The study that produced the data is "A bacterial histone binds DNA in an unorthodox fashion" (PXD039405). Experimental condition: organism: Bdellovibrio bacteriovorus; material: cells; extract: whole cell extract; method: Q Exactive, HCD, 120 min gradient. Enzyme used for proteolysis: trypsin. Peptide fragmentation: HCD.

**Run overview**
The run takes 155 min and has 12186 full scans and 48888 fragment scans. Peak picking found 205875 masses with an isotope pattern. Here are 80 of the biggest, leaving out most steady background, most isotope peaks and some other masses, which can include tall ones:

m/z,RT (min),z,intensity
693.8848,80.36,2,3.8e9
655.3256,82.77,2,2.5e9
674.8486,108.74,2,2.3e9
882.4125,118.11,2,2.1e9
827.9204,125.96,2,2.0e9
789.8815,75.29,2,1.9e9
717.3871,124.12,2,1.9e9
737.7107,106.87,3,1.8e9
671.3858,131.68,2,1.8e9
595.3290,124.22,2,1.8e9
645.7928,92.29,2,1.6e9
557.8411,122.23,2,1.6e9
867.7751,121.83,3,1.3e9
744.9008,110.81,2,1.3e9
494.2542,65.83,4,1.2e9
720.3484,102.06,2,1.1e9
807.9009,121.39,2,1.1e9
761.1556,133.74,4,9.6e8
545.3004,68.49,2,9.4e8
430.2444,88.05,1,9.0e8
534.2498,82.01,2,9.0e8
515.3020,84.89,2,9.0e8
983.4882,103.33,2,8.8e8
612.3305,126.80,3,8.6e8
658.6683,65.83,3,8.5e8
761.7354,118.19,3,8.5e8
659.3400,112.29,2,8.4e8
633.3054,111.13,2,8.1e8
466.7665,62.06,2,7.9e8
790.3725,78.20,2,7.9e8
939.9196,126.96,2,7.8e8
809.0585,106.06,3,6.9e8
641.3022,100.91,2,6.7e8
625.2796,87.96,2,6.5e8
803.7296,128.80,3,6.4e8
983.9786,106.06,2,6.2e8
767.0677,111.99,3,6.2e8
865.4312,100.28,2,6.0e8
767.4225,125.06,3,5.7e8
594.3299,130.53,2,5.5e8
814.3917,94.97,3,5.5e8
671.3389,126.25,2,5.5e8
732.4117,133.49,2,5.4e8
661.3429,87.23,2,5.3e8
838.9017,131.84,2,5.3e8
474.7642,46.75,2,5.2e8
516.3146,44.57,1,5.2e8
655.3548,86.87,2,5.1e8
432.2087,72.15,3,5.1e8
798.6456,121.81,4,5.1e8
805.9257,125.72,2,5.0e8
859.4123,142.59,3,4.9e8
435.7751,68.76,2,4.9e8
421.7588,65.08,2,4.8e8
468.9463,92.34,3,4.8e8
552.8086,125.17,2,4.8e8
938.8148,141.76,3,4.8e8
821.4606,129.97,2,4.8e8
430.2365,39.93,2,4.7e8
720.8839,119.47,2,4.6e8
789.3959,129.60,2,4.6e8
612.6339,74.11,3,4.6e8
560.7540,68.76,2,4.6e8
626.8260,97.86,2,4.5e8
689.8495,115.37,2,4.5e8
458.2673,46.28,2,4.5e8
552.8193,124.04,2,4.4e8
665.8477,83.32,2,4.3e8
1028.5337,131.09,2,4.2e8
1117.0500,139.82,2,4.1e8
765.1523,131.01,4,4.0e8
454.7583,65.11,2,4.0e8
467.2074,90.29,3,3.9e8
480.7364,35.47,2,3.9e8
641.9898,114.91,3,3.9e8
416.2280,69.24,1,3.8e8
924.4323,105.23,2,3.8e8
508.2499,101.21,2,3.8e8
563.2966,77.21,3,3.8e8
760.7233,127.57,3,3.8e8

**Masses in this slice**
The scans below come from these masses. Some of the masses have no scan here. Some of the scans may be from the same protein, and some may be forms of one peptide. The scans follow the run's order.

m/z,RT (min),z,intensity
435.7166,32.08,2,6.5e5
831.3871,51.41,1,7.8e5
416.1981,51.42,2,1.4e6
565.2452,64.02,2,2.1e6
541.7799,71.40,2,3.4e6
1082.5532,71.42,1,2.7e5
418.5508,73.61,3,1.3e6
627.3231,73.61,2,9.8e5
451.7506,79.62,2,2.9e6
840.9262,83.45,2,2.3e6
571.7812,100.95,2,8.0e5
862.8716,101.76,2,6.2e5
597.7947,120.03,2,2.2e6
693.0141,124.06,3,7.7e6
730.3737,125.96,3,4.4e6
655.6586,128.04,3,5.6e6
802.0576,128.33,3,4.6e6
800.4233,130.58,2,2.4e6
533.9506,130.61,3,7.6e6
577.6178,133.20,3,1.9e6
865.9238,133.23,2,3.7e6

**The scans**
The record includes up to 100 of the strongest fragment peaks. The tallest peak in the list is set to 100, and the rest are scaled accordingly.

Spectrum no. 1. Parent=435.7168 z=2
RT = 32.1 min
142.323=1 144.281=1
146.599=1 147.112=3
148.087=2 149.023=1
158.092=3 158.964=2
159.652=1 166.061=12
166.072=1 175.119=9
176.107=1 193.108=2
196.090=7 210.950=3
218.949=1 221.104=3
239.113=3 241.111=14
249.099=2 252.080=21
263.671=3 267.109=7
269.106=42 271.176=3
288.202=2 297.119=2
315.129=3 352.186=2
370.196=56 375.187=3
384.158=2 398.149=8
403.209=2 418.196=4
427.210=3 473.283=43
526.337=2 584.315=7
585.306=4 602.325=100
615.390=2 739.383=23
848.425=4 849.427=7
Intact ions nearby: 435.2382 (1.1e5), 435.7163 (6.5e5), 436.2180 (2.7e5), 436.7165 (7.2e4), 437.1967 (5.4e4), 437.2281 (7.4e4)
Putative IDs:
  MHEGQIR (50%)
  MHEGQLR (50%)
Leucine and isoleucine cannot be told apart here.
From: GTP pyrophosphokinase (Bd1570, Q6MMQ6)
Marked peaks under the best match:
175.119	y1
288.202	y2
473.283	y4
602.325	y5
739.383	y6
370.196	y6^2
269.106	b2
398.149	b3
158.092	y1-NH3
271.176	y2-NH3
584.315	y5-H2O
241.111	a2
239.113	HE-CO internal
249.099	HE-H2O internal
267.109	HE internal
297.119	EGQ-H2O internal
315.129	EGQ internal

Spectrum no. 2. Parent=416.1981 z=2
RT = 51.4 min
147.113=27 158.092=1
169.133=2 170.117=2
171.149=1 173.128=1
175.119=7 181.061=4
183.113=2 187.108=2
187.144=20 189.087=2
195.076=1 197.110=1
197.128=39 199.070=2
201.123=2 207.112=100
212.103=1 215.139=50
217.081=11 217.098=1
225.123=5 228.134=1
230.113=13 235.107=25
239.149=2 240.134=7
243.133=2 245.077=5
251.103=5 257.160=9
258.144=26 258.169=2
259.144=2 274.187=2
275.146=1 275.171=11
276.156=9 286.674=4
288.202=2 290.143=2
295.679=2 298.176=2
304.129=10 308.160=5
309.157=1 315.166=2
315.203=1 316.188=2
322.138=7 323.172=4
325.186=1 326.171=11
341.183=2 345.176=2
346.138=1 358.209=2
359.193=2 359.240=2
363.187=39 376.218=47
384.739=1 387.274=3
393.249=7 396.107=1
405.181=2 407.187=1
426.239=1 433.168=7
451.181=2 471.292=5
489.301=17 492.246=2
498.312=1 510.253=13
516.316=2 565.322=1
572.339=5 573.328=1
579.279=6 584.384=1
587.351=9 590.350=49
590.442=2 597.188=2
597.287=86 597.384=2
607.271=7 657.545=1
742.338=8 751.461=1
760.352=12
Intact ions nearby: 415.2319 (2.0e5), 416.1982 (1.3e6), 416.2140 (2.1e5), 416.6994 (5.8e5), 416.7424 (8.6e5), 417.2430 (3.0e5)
Putative IDs:
  AYSFSEK (99%)
From: GTP pyrophosphokinase (Bd1570, Q6MMQ6)
Marked peaks:
147.113	y1
276.156	y2
363.187	y3
510.253	y4
597.287	y5
760.352	y6
235.107	b2
322.138	b3
258.144	y2-H2O
345.176	y3-H2O
492.246	y4-H2O
579.279	y5-H2O
290.143	y5-H2O^2
742.338	y6-H2O
217.098	b2-H2O
304.129	b3-H2O
207.112	a2
407.187	precursor-H2O^2
189.087	SE-CO internal
199.070	SE-H2O internal
217.081	SE internal
251.103	YS internal
451.181	SFSE internal

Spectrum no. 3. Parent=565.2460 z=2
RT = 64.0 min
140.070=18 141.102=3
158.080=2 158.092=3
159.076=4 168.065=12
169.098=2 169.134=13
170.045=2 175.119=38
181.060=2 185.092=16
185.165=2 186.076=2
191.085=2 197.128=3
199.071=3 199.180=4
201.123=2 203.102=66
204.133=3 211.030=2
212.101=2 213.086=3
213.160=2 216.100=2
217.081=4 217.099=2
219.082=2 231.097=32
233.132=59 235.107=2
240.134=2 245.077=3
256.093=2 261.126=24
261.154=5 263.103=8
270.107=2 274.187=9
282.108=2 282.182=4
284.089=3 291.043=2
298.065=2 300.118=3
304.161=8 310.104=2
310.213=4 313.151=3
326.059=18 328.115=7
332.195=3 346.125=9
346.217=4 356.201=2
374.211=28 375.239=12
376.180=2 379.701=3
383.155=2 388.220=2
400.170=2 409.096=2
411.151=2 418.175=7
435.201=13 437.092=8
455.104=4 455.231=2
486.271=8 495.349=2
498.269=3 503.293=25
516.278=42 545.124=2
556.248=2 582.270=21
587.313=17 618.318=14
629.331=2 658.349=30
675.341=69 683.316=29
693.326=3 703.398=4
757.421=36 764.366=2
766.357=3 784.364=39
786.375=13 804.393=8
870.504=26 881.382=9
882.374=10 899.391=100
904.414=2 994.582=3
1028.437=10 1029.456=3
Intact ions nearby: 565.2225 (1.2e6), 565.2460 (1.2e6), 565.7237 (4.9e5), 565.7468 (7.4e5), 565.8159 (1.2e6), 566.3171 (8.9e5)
Putative IDs:
  TEDTTFMER (99%)
From: GTP pyrophosphokinase (Bd1570, Q6MMQ6)
Marked peaks:
175.119	y1
304.161	y2
435.201	y3
582.270	y4
683.316	y5
784.364	y6
899.391	y7
1028.437	y8
231.097	b2
346.125	b3
158.092	y1-NH3
418.175	y3-NH3
766.357	y6-H2O
881.382	y7-H2O
882.374	y7-NH3
213.086	b2-H2O
328.115	b3-H2O
203.102	a2
Probable second peptide in the scan: M(+15.99)IIVAAPSGAGK, charge 2, m/z 565.82; its peaks: y2 204.133, b2 261.126, y4 332.195, b3 374.211, y6 516.278, y7 587.313, y8 658.349, y9 757.421, y10 870.504

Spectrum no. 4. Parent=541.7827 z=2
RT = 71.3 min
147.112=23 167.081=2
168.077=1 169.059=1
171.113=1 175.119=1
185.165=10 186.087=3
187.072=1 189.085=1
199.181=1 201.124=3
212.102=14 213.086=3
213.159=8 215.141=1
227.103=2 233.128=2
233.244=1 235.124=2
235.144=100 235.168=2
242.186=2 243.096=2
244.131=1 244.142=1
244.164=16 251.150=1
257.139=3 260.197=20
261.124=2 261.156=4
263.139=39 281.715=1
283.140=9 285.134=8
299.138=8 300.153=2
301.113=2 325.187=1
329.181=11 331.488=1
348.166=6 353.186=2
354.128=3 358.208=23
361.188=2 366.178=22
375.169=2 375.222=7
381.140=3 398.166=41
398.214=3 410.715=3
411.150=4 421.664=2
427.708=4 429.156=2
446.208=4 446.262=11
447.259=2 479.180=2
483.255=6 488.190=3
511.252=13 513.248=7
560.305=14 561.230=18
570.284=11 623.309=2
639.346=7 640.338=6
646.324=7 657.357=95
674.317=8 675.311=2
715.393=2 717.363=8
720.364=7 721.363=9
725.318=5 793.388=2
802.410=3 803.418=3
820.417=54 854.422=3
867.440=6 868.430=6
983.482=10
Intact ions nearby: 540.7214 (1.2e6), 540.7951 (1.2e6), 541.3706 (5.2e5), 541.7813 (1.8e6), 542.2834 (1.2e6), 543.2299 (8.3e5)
Putative IDs:
  VYYPNADLK (90%)
From: GTP pyrophosphokinase (Bd1570, Q6MMQ6)
Marked peaks:
147.112	y1
260.197	y2
375.222	y3
446.262	y4
560.305	y5
657.357	y6
329.181	y6^2
820.417	y7
410.715	y7^2
983.482	y8
263.139	b2
242.186	y2-H2O
639.346	y6-H2O
640.338	y6-NH3
802.410	y7-H2O
235.144	a2
186.087	NA internal
187.072	AD internal
212.102	PN internal
233.128	YP-CO internal
261.124	YP internal
283.140	PNA internal
300.153	ADL internal
301.113	NAD internal
398.166	PNAD internal
511.252	PNADL internal
803.418	y7-H2O+i

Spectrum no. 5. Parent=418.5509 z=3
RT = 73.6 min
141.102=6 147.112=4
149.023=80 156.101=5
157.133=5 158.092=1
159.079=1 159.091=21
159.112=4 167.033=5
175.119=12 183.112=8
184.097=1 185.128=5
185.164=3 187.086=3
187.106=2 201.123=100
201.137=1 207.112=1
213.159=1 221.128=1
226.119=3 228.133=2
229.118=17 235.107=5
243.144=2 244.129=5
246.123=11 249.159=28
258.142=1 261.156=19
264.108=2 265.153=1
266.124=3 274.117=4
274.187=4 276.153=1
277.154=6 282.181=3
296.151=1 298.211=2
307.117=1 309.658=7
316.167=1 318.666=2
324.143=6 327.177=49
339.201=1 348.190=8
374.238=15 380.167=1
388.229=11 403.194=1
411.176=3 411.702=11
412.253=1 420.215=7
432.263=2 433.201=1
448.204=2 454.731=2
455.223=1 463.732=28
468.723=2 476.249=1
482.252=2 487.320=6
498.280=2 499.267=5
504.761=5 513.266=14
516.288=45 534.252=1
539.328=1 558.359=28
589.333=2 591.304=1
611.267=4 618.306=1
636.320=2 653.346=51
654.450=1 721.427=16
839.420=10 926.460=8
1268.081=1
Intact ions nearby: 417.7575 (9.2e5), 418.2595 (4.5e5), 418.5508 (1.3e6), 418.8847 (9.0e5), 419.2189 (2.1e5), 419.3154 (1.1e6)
Putative IDs:
  DLVSWHQNVR (99%)
From: GTP pyrophosphokinase (Bd1570, Q6MMQ6)
Marked peaks:
175.119	y1
274.187	y2
388.229	y3
516.288	y4
653.346	y5
327.177	y5^2
839.420	y6
420.215	y6^2
926.460	y7
463.732	y7^2
513.266	y8^2
229.118	b2
158.092	y1-NH3
498.280	y4-H2O
636.320	y5-NH3
318.666	y5-NH3^2
411.702	y6-NH3^2
454.731	y7-H2O^2
455.223	y7-NH3^2
201.123	a2
159.112	VS-CO internal
185.164	LV-CO internal
187.106	VS internal
213.159	LV internal
246.123	SW-CO internal
266.124	HQ internal
274.117	SW internal
296.151	WH-CO internal
324.143	WH internal
380.167	HQN internal
411.176	SWH internal
159.091	imm W

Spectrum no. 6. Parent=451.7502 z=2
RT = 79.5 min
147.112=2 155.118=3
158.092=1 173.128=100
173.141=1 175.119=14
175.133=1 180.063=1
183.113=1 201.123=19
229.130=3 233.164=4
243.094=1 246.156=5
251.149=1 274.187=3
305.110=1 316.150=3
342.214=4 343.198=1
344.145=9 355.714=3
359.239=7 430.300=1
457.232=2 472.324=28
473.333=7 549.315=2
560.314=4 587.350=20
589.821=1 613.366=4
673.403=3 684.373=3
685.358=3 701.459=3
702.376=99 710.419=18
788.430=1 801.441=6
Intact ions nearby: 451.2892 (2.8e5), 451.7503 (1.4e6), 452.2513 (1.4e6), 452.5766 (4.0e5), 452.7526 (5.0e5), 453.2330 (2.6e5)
Putative IDs:
  TVDDLLAR (99%)
From: GTP pyrophosphokinase (Bd1570, Q6MMQ6)
Marked peaks:
175.119	y1
246.156	y2
359.239	y3
472.324	y4
587.350	y5
702.376	y6
801.441	y7
201.123	b2
316.150	b3
158.092	y1-NH3
229.130	y2-NH3
342.214	y3-NH3
684.373	y6-H2O
183.113	b2-H2O
173.128	a2
344.145	DDL internal
457.232	DDLL internal

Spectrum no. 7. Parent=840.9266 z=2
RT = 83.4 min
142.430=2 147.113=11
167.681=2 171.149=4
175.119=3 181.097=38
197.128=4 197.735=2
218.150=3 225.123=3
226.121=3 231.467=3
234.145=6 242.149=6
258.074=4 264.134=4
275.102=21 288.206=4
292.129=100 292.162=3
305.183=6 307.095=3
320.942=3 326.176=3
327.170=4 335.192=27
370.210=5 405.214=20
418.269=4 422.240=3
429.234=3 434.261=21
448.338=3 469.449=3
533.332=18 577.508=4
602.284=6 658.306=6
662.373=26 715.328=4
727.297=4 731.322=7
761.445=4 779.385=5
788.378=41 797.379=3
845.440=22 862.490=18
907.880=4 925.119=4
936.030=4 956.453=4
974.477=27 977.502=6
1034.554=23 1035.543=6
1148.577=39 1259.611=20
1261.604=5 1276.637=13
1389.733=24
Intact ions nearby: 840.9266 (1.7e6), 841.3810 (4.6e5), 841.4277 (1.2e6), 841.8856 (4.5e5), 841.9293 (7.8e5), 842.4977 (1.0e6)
Putative IDs:
  YQLQNGDTVEVVTSK (99%)
From: GTP pyrophosphokinase (Bd1570, Q6MMQ6)
Marked peaks:
147.113	y1
234.145	y2
335.192	y3
434.261	y4
533.332	y5
662.373	y6
761.445	y7
862.490	y8
1148.577	y11
1276.637	y12
1389.733	y13
292.129	b2
405.214	b3
1259.611	y12-NH3
275.102	b2-NH3
264.134	a2
242.149	QL internal
370.210	QLQ internal
429.234	TVEV internal

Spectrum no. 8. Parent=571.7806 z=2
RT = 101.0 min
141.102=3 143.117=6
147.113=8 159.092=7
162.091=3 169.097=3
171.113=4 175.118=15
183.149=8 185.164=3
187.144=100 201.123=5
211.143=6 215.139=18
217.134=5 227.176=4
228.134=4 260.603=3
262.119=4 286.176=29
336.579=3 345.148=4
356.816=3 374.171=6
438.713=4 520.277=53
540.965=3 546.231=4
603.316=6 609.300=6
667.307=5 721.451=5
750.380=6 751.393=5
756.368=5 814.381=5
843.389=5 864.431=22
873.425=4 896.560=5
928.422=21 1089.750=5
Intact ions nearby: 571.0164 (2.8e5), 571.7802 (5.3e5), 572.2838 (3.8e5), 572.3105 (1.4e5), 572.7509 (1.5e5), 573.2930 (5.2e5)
Putative IDs:
  TLNFM(+15.99)PFEK (75%)
  TLNYMPFEK (5%)
The fragments do not clearly separate these candidates.
From: GTP pyrophosphokinase (Bd1570, Q6MMQ6), if the peptide is right
Marked peaks under the best match:
147.113	y1
520.277	y4
667.307	y5
814.381	y6
928.422	y7
215.139	b2
603.316	y5-CH4SO
750.380	y6-CH4SO
187.144	a2
228.134	LN internal
262.119	NF internal
374.171	PFE internal

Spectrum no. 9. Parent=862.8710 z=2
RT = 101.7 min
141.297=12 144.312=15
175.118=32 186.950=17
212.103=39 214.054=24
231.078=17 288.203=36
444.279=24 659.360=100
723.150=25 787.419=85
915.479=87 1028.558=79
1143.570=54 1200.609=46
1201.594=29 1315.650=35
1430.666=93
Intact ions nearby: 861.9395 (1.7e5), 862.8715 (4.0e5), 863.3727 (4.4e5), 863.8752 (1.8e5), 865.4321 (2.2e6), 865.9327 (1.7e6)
Putative IDs:
  M(+15.99)M(+15.99)DDGDLQQANWLR (99%)
From: GTP pyrophosphokinase (Bd1570, Q6MMQ6)
Marked peaks:
175.118	y1
288.203	y2
659.360	y5
787.419	y6
915.479	y7
1028.558	y8
1143.570	y9
1200.609	y10
1315.650	y11
1430.666	y12
231.078	b2-CH4SO

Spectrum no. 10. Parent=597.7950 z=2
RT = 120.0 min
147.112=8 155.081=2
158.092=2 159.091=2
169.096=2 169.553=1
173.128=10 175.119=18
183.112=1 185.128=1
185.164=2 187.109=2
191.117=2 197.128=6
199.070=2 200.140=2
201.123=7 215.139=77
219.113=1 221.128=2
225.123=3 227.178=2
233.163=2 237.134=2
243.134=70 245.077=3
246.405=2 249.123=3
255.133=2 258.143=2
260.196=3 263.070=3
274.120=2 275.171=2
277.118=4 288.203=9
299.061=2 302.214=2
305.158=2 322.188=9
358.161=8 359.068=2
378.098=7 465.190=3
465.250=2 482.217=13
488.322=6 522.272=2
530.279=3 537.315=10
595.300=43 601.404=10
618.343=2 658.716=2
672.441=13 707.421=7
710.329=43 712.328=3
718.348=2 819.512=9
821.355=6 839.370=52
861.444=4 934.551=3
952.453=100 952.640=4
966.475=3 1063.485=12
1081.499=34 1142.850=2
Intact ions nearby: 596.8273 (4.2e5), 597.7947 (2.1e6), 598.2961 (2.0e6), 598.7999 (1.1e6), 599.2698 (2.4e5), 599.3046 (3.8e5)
Putative IDs:
  IELEDLC(+57.02)FR (99%)
From: GTP pyrophosphokinase (Bd1570, Q6MMQ6)
Marked peaks:
175.119	y1
322.188	y2
482.217	y3
595.300	y4
710.329	y5
839.370	y6
952.453	y7
1081.499	y8
243.134	b2
158.092	y1-NH3
305.158	y2-NH3
465.190	y3-NH3
821.355	y6-H2O
1063.485	y8-H2O
225.123	b2-H2O
215.139	a2
245.077	ED internal
274.120	LC(+57.02) internal
358.161	LED internal

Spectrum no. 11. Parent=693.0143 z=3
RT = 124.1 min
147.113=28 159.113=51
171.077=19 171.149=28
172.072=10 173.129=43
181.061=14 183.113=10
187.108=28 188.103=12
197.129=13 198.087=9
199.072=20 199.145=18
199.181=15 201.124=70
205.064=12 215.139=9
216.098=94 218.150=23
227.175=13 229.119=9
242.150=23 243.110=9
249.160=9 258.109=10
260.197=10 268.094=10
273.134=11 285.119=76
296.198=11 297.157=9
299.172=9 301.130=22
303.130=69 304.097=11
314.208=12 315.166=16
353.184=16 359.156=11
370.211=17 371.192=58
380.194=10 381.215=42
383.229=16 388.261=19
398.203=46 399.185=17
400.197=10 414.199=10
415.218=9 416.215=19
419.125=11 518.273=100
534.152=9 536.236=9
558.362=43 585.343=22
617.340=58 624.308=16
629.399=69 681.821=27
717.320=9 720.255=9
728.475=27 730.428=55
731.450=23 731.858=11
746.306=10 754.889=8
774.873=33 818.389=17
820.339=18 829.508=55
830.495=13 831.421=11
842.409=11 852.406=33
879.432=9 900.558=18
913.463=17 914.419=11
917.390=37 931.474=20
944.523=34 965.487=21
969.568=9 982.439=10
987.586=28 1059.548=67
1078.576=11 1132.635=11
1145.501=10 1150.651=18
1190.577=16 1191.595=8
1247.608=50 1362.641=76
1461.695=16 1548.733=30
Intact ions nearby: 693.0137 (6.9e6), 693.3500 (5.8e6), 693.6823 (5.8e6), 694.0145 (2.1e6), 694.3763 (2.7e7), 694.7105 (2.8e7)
Putative IDs:
  TNSLISVDGMDDVLVHYAK (99%)
From: GTP pyrophosphokinase (Bd1570, Q6MMQ6)
Marked peaks:
147.113	y1
218.150	y2
381.215	y3
518.273	y4
617.340	y5
730.428	y6
944.523	y8
1059.548	y9
1190.577	y10
1247.608	y11
624.308	y11^2
1362.641	y12
681.821	y12^2
1461.695	y13
1548.733	y14
774.873	y14^2
831.421	y15^2
931.474	y17^2
216.098	b2
303.130	b3
416.215	b4
201.124	y2-NH3
198.087	b2-H2O
199.072	b2-NH3
285.119	b3-H2O
398.203	b4-H2O
399.185	b4-NH3
188.103	a2
159.113	SV-CO internal
187.108	SV internal
199.181	LI-CO internal
227.175	LI internal
273.134	HY-CO internal
296.198	SLI-H2O internal
297.157	NSL-H2O internal
301.130	HY internal
304.097	DGM internal
314.208	SLI internal
315.166	NSL internal
359.156	SVDG internal
400.197	VHY internal
415.218	ISVD internal
419.125	DGMD internal

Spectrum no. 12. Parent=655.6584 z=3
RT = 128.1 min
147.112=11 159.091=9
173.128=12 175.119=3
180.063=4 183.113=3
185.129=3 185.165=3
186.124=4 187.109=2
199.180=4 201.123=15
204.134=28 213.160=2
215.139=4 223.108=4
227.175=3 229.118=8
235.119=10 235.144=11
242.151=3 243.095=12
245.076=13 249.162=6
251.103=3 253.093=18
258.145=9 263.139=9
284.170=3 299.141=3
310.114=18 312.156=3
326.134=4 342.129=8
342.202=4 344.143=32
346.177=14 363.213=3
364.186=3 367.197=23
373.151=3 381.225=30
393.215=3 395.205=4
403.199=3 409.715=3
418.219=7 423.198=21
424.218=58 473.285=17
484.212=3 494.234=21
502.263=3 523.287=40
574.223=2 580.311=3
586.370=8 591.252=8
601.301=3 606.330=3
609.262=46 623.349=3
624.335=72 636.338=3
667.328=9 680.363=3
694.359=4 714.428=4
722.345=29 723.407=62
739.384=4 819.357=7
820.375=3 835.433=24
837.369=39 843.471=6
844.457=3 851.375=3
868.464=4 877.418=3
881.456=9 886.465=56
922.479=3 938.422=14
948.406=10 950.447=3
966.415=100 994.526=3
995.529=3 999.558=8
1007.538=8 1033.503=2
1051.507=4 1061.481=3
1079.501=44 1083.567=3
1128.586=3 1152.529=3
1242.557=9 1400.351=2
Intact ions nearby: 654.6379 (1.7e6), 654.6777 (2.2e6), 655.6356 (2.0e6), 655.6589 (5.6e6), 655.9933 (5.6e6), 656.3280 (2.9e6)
Putative IDs:
  DHGLADLDELYVTVGYGK (50%)
  DHGIADLDELYVTVGYGK (50%)
Leucine and isoleucine cannot be told apart here.
From: GTP pyrophosphokinase (Bd1570, Q6MMQ6)
Marked peaks under the best match:
147.112	y1
204.134	y2
367.197	y3
424.218	y4
523.287	y5
624.335	y6
723.407	y7
886.465	y8
999.558	y9
1128.586	y10
253.093	b2
310.114	b3
423.198	b4
494.234	b5
609.262	b6
722.345	b7
837.369	b8
966.415	b9
1079.501	b10
1242.557	b11
186.124	y2-H2O
187.109	y2-NH3
606.330	y6-H2O
591.252	b6-H2O
819.357	b8-H2O
948.406	b9-H2O
1061.481	b10-H2O
395.205	a4
938.422	a9
1051.507	a10
173.128	VT-CO internal
183.113	VT-H2O internal
185.129	LA internal
201.123	VT internal
229.118	DL internal
235.144	YV-CO internal
242.151	GLA internal
245.076	DE internal
258.145	TVG internal
263.139	YV internal
344.143	DLD internal
346.177	YVT-H2O internal
364.186	YVT internal

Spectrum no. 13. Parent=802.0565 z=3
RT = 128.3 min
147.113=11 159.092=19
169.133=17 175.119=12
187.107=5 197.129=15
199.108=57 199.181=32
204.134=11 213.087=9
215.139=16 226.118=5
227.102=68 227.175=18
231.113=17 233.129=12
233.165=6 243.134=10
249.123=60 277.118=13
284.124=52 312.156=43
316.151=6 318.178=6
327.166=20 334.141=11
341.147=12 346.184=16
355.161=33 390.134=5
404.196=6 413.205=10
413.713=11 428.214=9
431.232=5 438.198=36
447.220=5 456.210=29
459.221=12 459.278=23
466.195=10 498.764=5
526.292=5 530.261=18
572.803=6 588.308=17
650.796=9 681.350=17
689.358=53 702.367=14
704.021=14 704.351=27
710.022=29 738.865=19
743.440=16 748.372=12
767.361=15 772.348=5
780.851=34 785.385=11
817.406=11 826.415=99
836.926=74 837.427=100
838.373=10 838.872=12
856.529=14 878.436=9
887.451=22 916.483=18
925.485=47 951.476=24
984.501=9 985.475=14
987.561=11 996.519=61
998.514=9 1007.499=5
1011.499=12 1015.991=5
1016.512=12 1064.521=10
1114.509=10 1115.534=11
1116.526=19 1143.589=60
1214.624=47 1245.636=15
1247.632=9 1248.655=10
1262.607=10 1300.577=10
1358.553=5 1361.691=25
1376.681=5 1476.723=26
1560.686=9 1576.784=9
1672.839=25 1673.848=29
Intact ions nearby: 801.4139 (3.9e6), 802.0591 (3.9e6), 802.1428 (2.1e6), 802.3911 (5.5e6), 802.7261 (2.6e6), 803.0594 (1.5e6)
Putative IDs:
  EFPEGATPVDFAFAVHTELGNR (99%)
From: GTP pyrophosphokinase (Bd1570, Q6MMQ6)
Marked peaks:
175.119	y1
346.184	y3
588.308	y5
689.358	y6
826.415	y7
413.713	y7^2
925.485	y8
996.519	y9
498.764	y9^2
1143.589	y10
1214.624	y11
1361.691	y12
681.350	y12^2
1476.723	y13
738.865	y13^2
1672.839	y15
836.926	y15^2
887.451	y16^2
951.476	y18^2
1015.991	y19^2
1064.521	y20^2
710.022	y20^3
277.118	b2
1115.534	b21^2
878.436	y16-H2O^2
249.123	a2
284.124	PEG internal
312.156	PVD internal
318.178	FAV internal
327.166	GATP internal
334.141	DFA internal
355.161	PEGA internal
413.205	TPVD internal
456.210	PEGAT internal
459.221	PVDF internal
530.261	PVDFA internal
837.427	y15^2+i
1673.848	y15+i

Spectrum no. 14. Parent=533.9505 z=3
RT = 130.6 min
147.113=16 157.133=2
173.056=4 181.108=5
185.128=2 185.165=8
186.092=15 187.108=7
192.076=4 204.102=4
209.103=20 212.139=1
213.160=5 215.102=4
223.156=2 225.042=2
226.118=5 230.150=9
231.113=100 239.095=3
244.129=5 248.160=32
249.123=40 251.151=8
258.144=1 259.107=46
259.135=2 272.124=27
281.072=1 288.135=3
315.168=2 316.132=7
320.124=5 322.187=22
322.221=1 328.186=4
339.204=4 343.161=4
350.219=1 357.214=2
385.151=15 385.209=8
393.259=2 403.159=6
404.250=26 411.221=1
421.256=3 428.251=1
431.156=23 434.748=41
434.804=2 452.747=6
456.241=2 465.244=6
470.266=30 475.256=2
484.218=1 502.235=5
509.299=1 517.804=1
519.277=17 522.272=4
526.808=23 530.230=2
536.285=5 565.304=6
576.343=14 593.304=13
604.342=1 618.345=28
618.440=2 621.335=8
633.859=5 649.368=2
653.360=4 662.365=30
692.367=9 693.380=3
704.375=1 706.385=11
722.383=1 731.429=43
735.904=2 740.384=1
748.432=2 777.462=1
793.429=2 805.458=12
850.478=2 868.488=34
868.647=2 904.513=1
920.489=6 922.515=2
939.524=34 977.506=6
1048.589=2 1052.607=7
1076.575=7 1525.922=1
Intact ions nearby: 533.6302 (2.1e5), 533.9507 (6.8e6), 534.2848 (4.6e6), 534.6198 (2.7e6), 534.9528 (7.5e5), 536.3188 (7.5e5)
Putative IDs:
  EFGDVIAHLVDGVTK (99%)
From: GTP pyrophosphokinase (Bd1570, Q6MMQ6)
Marked peaks:
147.113	y1
248.160	y2
404.250	y4
519.277	y5
618.345	y6
731.429	y7
868.488	y8
434.748	y8^2
939.524	y9
470.266	y9^2
1052.607	y10
526.808	y10^2
576.343	y11^2
633.859	y12^2
662.365	y13^2
735.904	y14^2
230.150	y2-H2O
357.214	y7-H2O^2
850.478	y8-H2O
517.804	y10-H2O^2
653.360	y13-H2O^2
259.107	b2-H2O
316.132	b3-H2O
431.156	b4-H2O
249.123	a2
157.133	IA-CO internal
173.056	GD internal
181.108	AH-CO internal
185.128	IA internal
185.165	VI-CO internal
187.108	DV-CO internal
209.103	AH internal
213.160	VI internal
215.102	DV internal
223.156	HL-CO internal
251.151	HL internal
258.144	GVT internal
272.124	GDV internal
320.124	FGD internal
322.187	IAH internal
328.186	DVI internal
350.219	HLV internal
385.209	GDVI internal
421.256	VIAH internal
465.244	HLVD internal

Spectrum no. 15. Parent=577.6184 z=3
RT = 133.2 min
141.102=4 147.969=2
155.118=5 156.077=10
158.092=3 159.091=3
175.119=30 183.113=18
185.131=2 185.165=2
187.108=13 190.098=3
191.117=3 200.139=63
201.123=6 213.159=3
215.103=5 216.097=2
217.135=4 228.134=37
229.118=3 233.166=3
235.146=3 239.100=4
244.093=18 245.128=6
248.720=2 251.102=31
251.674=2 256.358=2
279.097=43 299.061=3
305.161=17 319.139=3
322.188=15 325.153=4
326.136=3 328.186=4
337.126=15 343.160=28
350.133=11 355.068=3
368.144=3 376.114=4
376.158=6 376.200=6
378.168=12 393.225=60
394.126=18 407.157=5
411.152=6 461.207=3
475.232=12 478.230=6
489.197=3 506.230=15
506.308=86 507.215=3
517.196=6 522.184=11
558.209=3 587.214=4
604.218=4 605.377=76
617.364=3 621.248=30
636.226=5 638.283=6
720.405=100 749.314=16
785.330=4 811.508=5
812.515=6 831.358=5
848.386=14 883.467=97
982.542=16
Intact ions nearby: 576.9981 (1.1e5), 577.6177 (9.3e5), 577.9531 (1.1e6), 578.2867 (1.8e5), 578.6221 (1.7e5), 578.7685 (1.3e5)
Putative IDs:
  NIDYDQVYDVLAFR (99%)
From: GTP pyrophosphokinase (Bd1570, Q6MMQ6)
Marked peaks:
175.119	y1
322.188	y2
393.225	y3
506.308	y4
605.377	y5
720.405	y6
883.467	y7
982.542	y8
228.134	b2
343.160	b3
506.230	b4
621.248	b5
749.314	b6
848.386	b7
158.092	y1-NH3
305.161	y2-NH3
376.200	y3-NH3
325.153	b3-H2O
326.136	b3-NH3
489.197	b4-NH3
831.358	b7-NH3
200.139	a2
478.230	a4
185.131	LA internal
185.165	VL-CO internal
187.108	DV-CO internal
201.123	ID-CO internal
213.159	VL internal
215.103	DV internal
216.097	DQ-CO internal
229.118	ID internal
244.093	DQ internal
251.102	DY-CO internal
279.097	DY internal
328.186	DVL internal
378.168	VYD internal
394.126	DYD internal
407.157	YDQ internal
522.184	DYDQ internal

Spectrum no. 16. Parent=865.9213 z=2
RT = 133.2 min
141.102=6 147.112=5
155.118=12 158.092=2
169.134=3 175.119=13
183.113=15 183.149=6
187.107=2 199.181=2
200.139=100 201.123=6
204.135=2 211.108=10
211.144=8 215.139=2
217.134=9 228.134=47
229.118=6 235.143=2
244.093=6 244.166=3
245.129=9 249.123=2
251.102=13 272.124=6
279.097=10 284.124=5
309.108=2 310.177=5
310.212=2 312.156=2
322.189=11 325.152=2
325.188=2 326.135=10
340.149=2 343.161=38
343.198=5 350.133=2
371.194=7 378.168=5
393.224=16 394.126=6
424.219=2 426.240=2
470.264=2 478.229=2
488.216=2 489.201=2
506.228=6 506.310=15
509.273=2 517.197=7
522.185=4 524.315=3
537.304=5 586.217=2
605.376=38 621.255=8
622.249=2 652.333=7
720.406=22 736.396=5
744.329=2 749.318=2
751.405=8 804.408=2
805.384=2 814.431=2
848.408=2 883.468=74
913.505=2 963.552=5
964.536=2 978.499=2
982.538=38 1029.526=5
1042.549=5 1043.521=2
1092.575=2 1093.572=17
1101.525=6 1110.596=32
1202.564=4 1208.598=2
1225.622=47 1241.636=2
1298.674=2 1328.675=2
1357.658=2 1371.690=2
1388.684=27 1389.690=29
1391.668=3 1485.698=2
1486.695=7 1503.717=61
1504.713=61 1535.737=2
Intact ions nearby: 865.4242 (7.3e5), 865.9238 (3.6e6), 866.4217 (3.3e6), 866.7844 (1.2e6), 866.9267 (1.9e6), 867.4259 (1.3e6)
Same neutral mass as scan 15, in a different charge state and at about the same time. The peaks in common include scan 15's y1, y2, y3, y4, y5, y6, y7 and y8.
Putative IDs:
  NIDYDQVYDVLAFR (99%)
From: GTP pyrophosphokinase (Bd1570, Q6MMQ6)
Marked peaks:
175.119	y1
322.189	y2
393.224	y3
506.310	y4
605.376	y5
720.406	y6
883.468	y7
982.538	y8
1110.596	y9
1225.622	y10
1388.684	y11
1503.717	y12
228.134	b2
343.161	b3
506.228	b4
621.255	b5
749.318	b6
158.092	y1-NH3
964.536	y8-H2O
1092.575	y9-H2O
1093.572	y9-NH3
1208.598	y10-NH3
1485.698	y12-H2O
1486.695	y12-NH3
211.108	b2-NH3
325.152	b3-H2O
326.135	b3-NH3
488.216	b4-H2O
489.201	b4-NH3
1391.668	b12-H2O
200.139	a2
478.229	a4
201.123	ID-CO internal
229.118	ID internal
244.093	DQ internal
251.102	DY-CO internal
279.097	DY internal
378.168	VYD internal
394.126	DYD internal
522.185	DYDQ internal
1389.690	y11+i
1504.713	y12+i

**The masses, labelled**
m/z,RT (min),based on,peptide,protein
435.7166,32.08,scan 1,MHEGQIR (I or L uncertain),GTP pyrophosphokinase (Q6MMQ6)
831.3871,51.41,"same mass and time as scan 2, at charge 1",AYSFSEK,GTP pyrophosphokinase (Q6MMQ6)
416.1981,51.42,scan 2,AYSFSEK,GTP pyrophosphokinase (Q6MMQ6)
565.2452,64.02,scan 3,TEDTTFMER,GTP pyrophosphokinase (Q6MMQ6)
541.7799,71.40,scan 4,VYYPNADLK,GTP pyrophosphokinase (Q6MMQ6)
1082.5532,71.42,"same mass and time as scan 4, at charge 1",VYYPNADLK,GTP pyrophosphokinase (Q6MMQ6)
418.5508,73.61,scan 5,DLVSWHQNVR,GTP pyrophosphokinase (Q6MMQ6)
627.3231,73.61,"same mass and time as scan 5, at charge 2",DLVSWHQNVR,GTP pyrophosphokinase (Q6MMQ6)
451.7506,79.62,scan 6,TVDDLLAR,GTP pyrophosphokinase (Q6MMQ6)
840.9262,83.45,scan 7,YQLQNGDTVEVVTSK,GTP pyrophosphokinase (Q6MMQ6)
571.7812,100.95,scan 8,TLNFM(+15.99)PFEK (uncertain),"GTP pyrophosphokinase (Q6MMQ6), if the peptide is right"
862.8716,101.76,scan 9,M(+15.99)M(+15.99)DDGDLQQANWLR,GTP pyrophosphokinase (Q6MMQ6)
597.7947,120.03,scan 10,IELEDLC(+57.02)FR,GTP pyrophosphokinase (Q6MMQ6)
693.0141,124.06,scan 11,TNSLISVDGMDDVLVHYAK,GTP pyrophosphokinase (Q6MMQ6)
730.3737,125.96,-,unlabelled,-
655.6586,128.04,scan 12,DHGLADLDELYVTVGYGK (I or L uncertain),GTP pyrophosphokinase (Q6MMQ6)
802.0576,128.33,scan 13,EFPEGATPVDFAFAVHTELGNR,GTP pyrophosphokinase (Q6MMQ6)
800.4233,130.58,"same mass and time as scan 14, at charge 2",EFGDVIAHLVDGVTK,GTP pyrophosphokinase (Q6MMQ6)
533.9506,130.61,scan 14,EFGDVIAHLVDGVTK,GTP pyrophosphokinase (Q6MMQ6)
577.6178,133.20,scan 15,NIDYDQVYDVLAFR,GTP pyrophosphokinase (Q6MMQ6)
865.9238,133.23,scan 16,NIDYDQVYDVLAFR,GTP pyrophosphokinase (Q6MMQ6)

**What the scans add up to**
- Scans 1, 2, 3, 4, 5, 6, 7, 9, 10, 11, 12, 13, 14, 15 and 16: 14 peptides of GTP pyrophosphokinase (Bd1570, Q6MMQ6). These scans cover residues 17-24, 27-35, 40-53, 102-116, 194-202, 265-278, 361-384, 413-434, 449-463, 530-547, 569-577 and 589-607 of its 738 residues. Scan 8 may belong here too.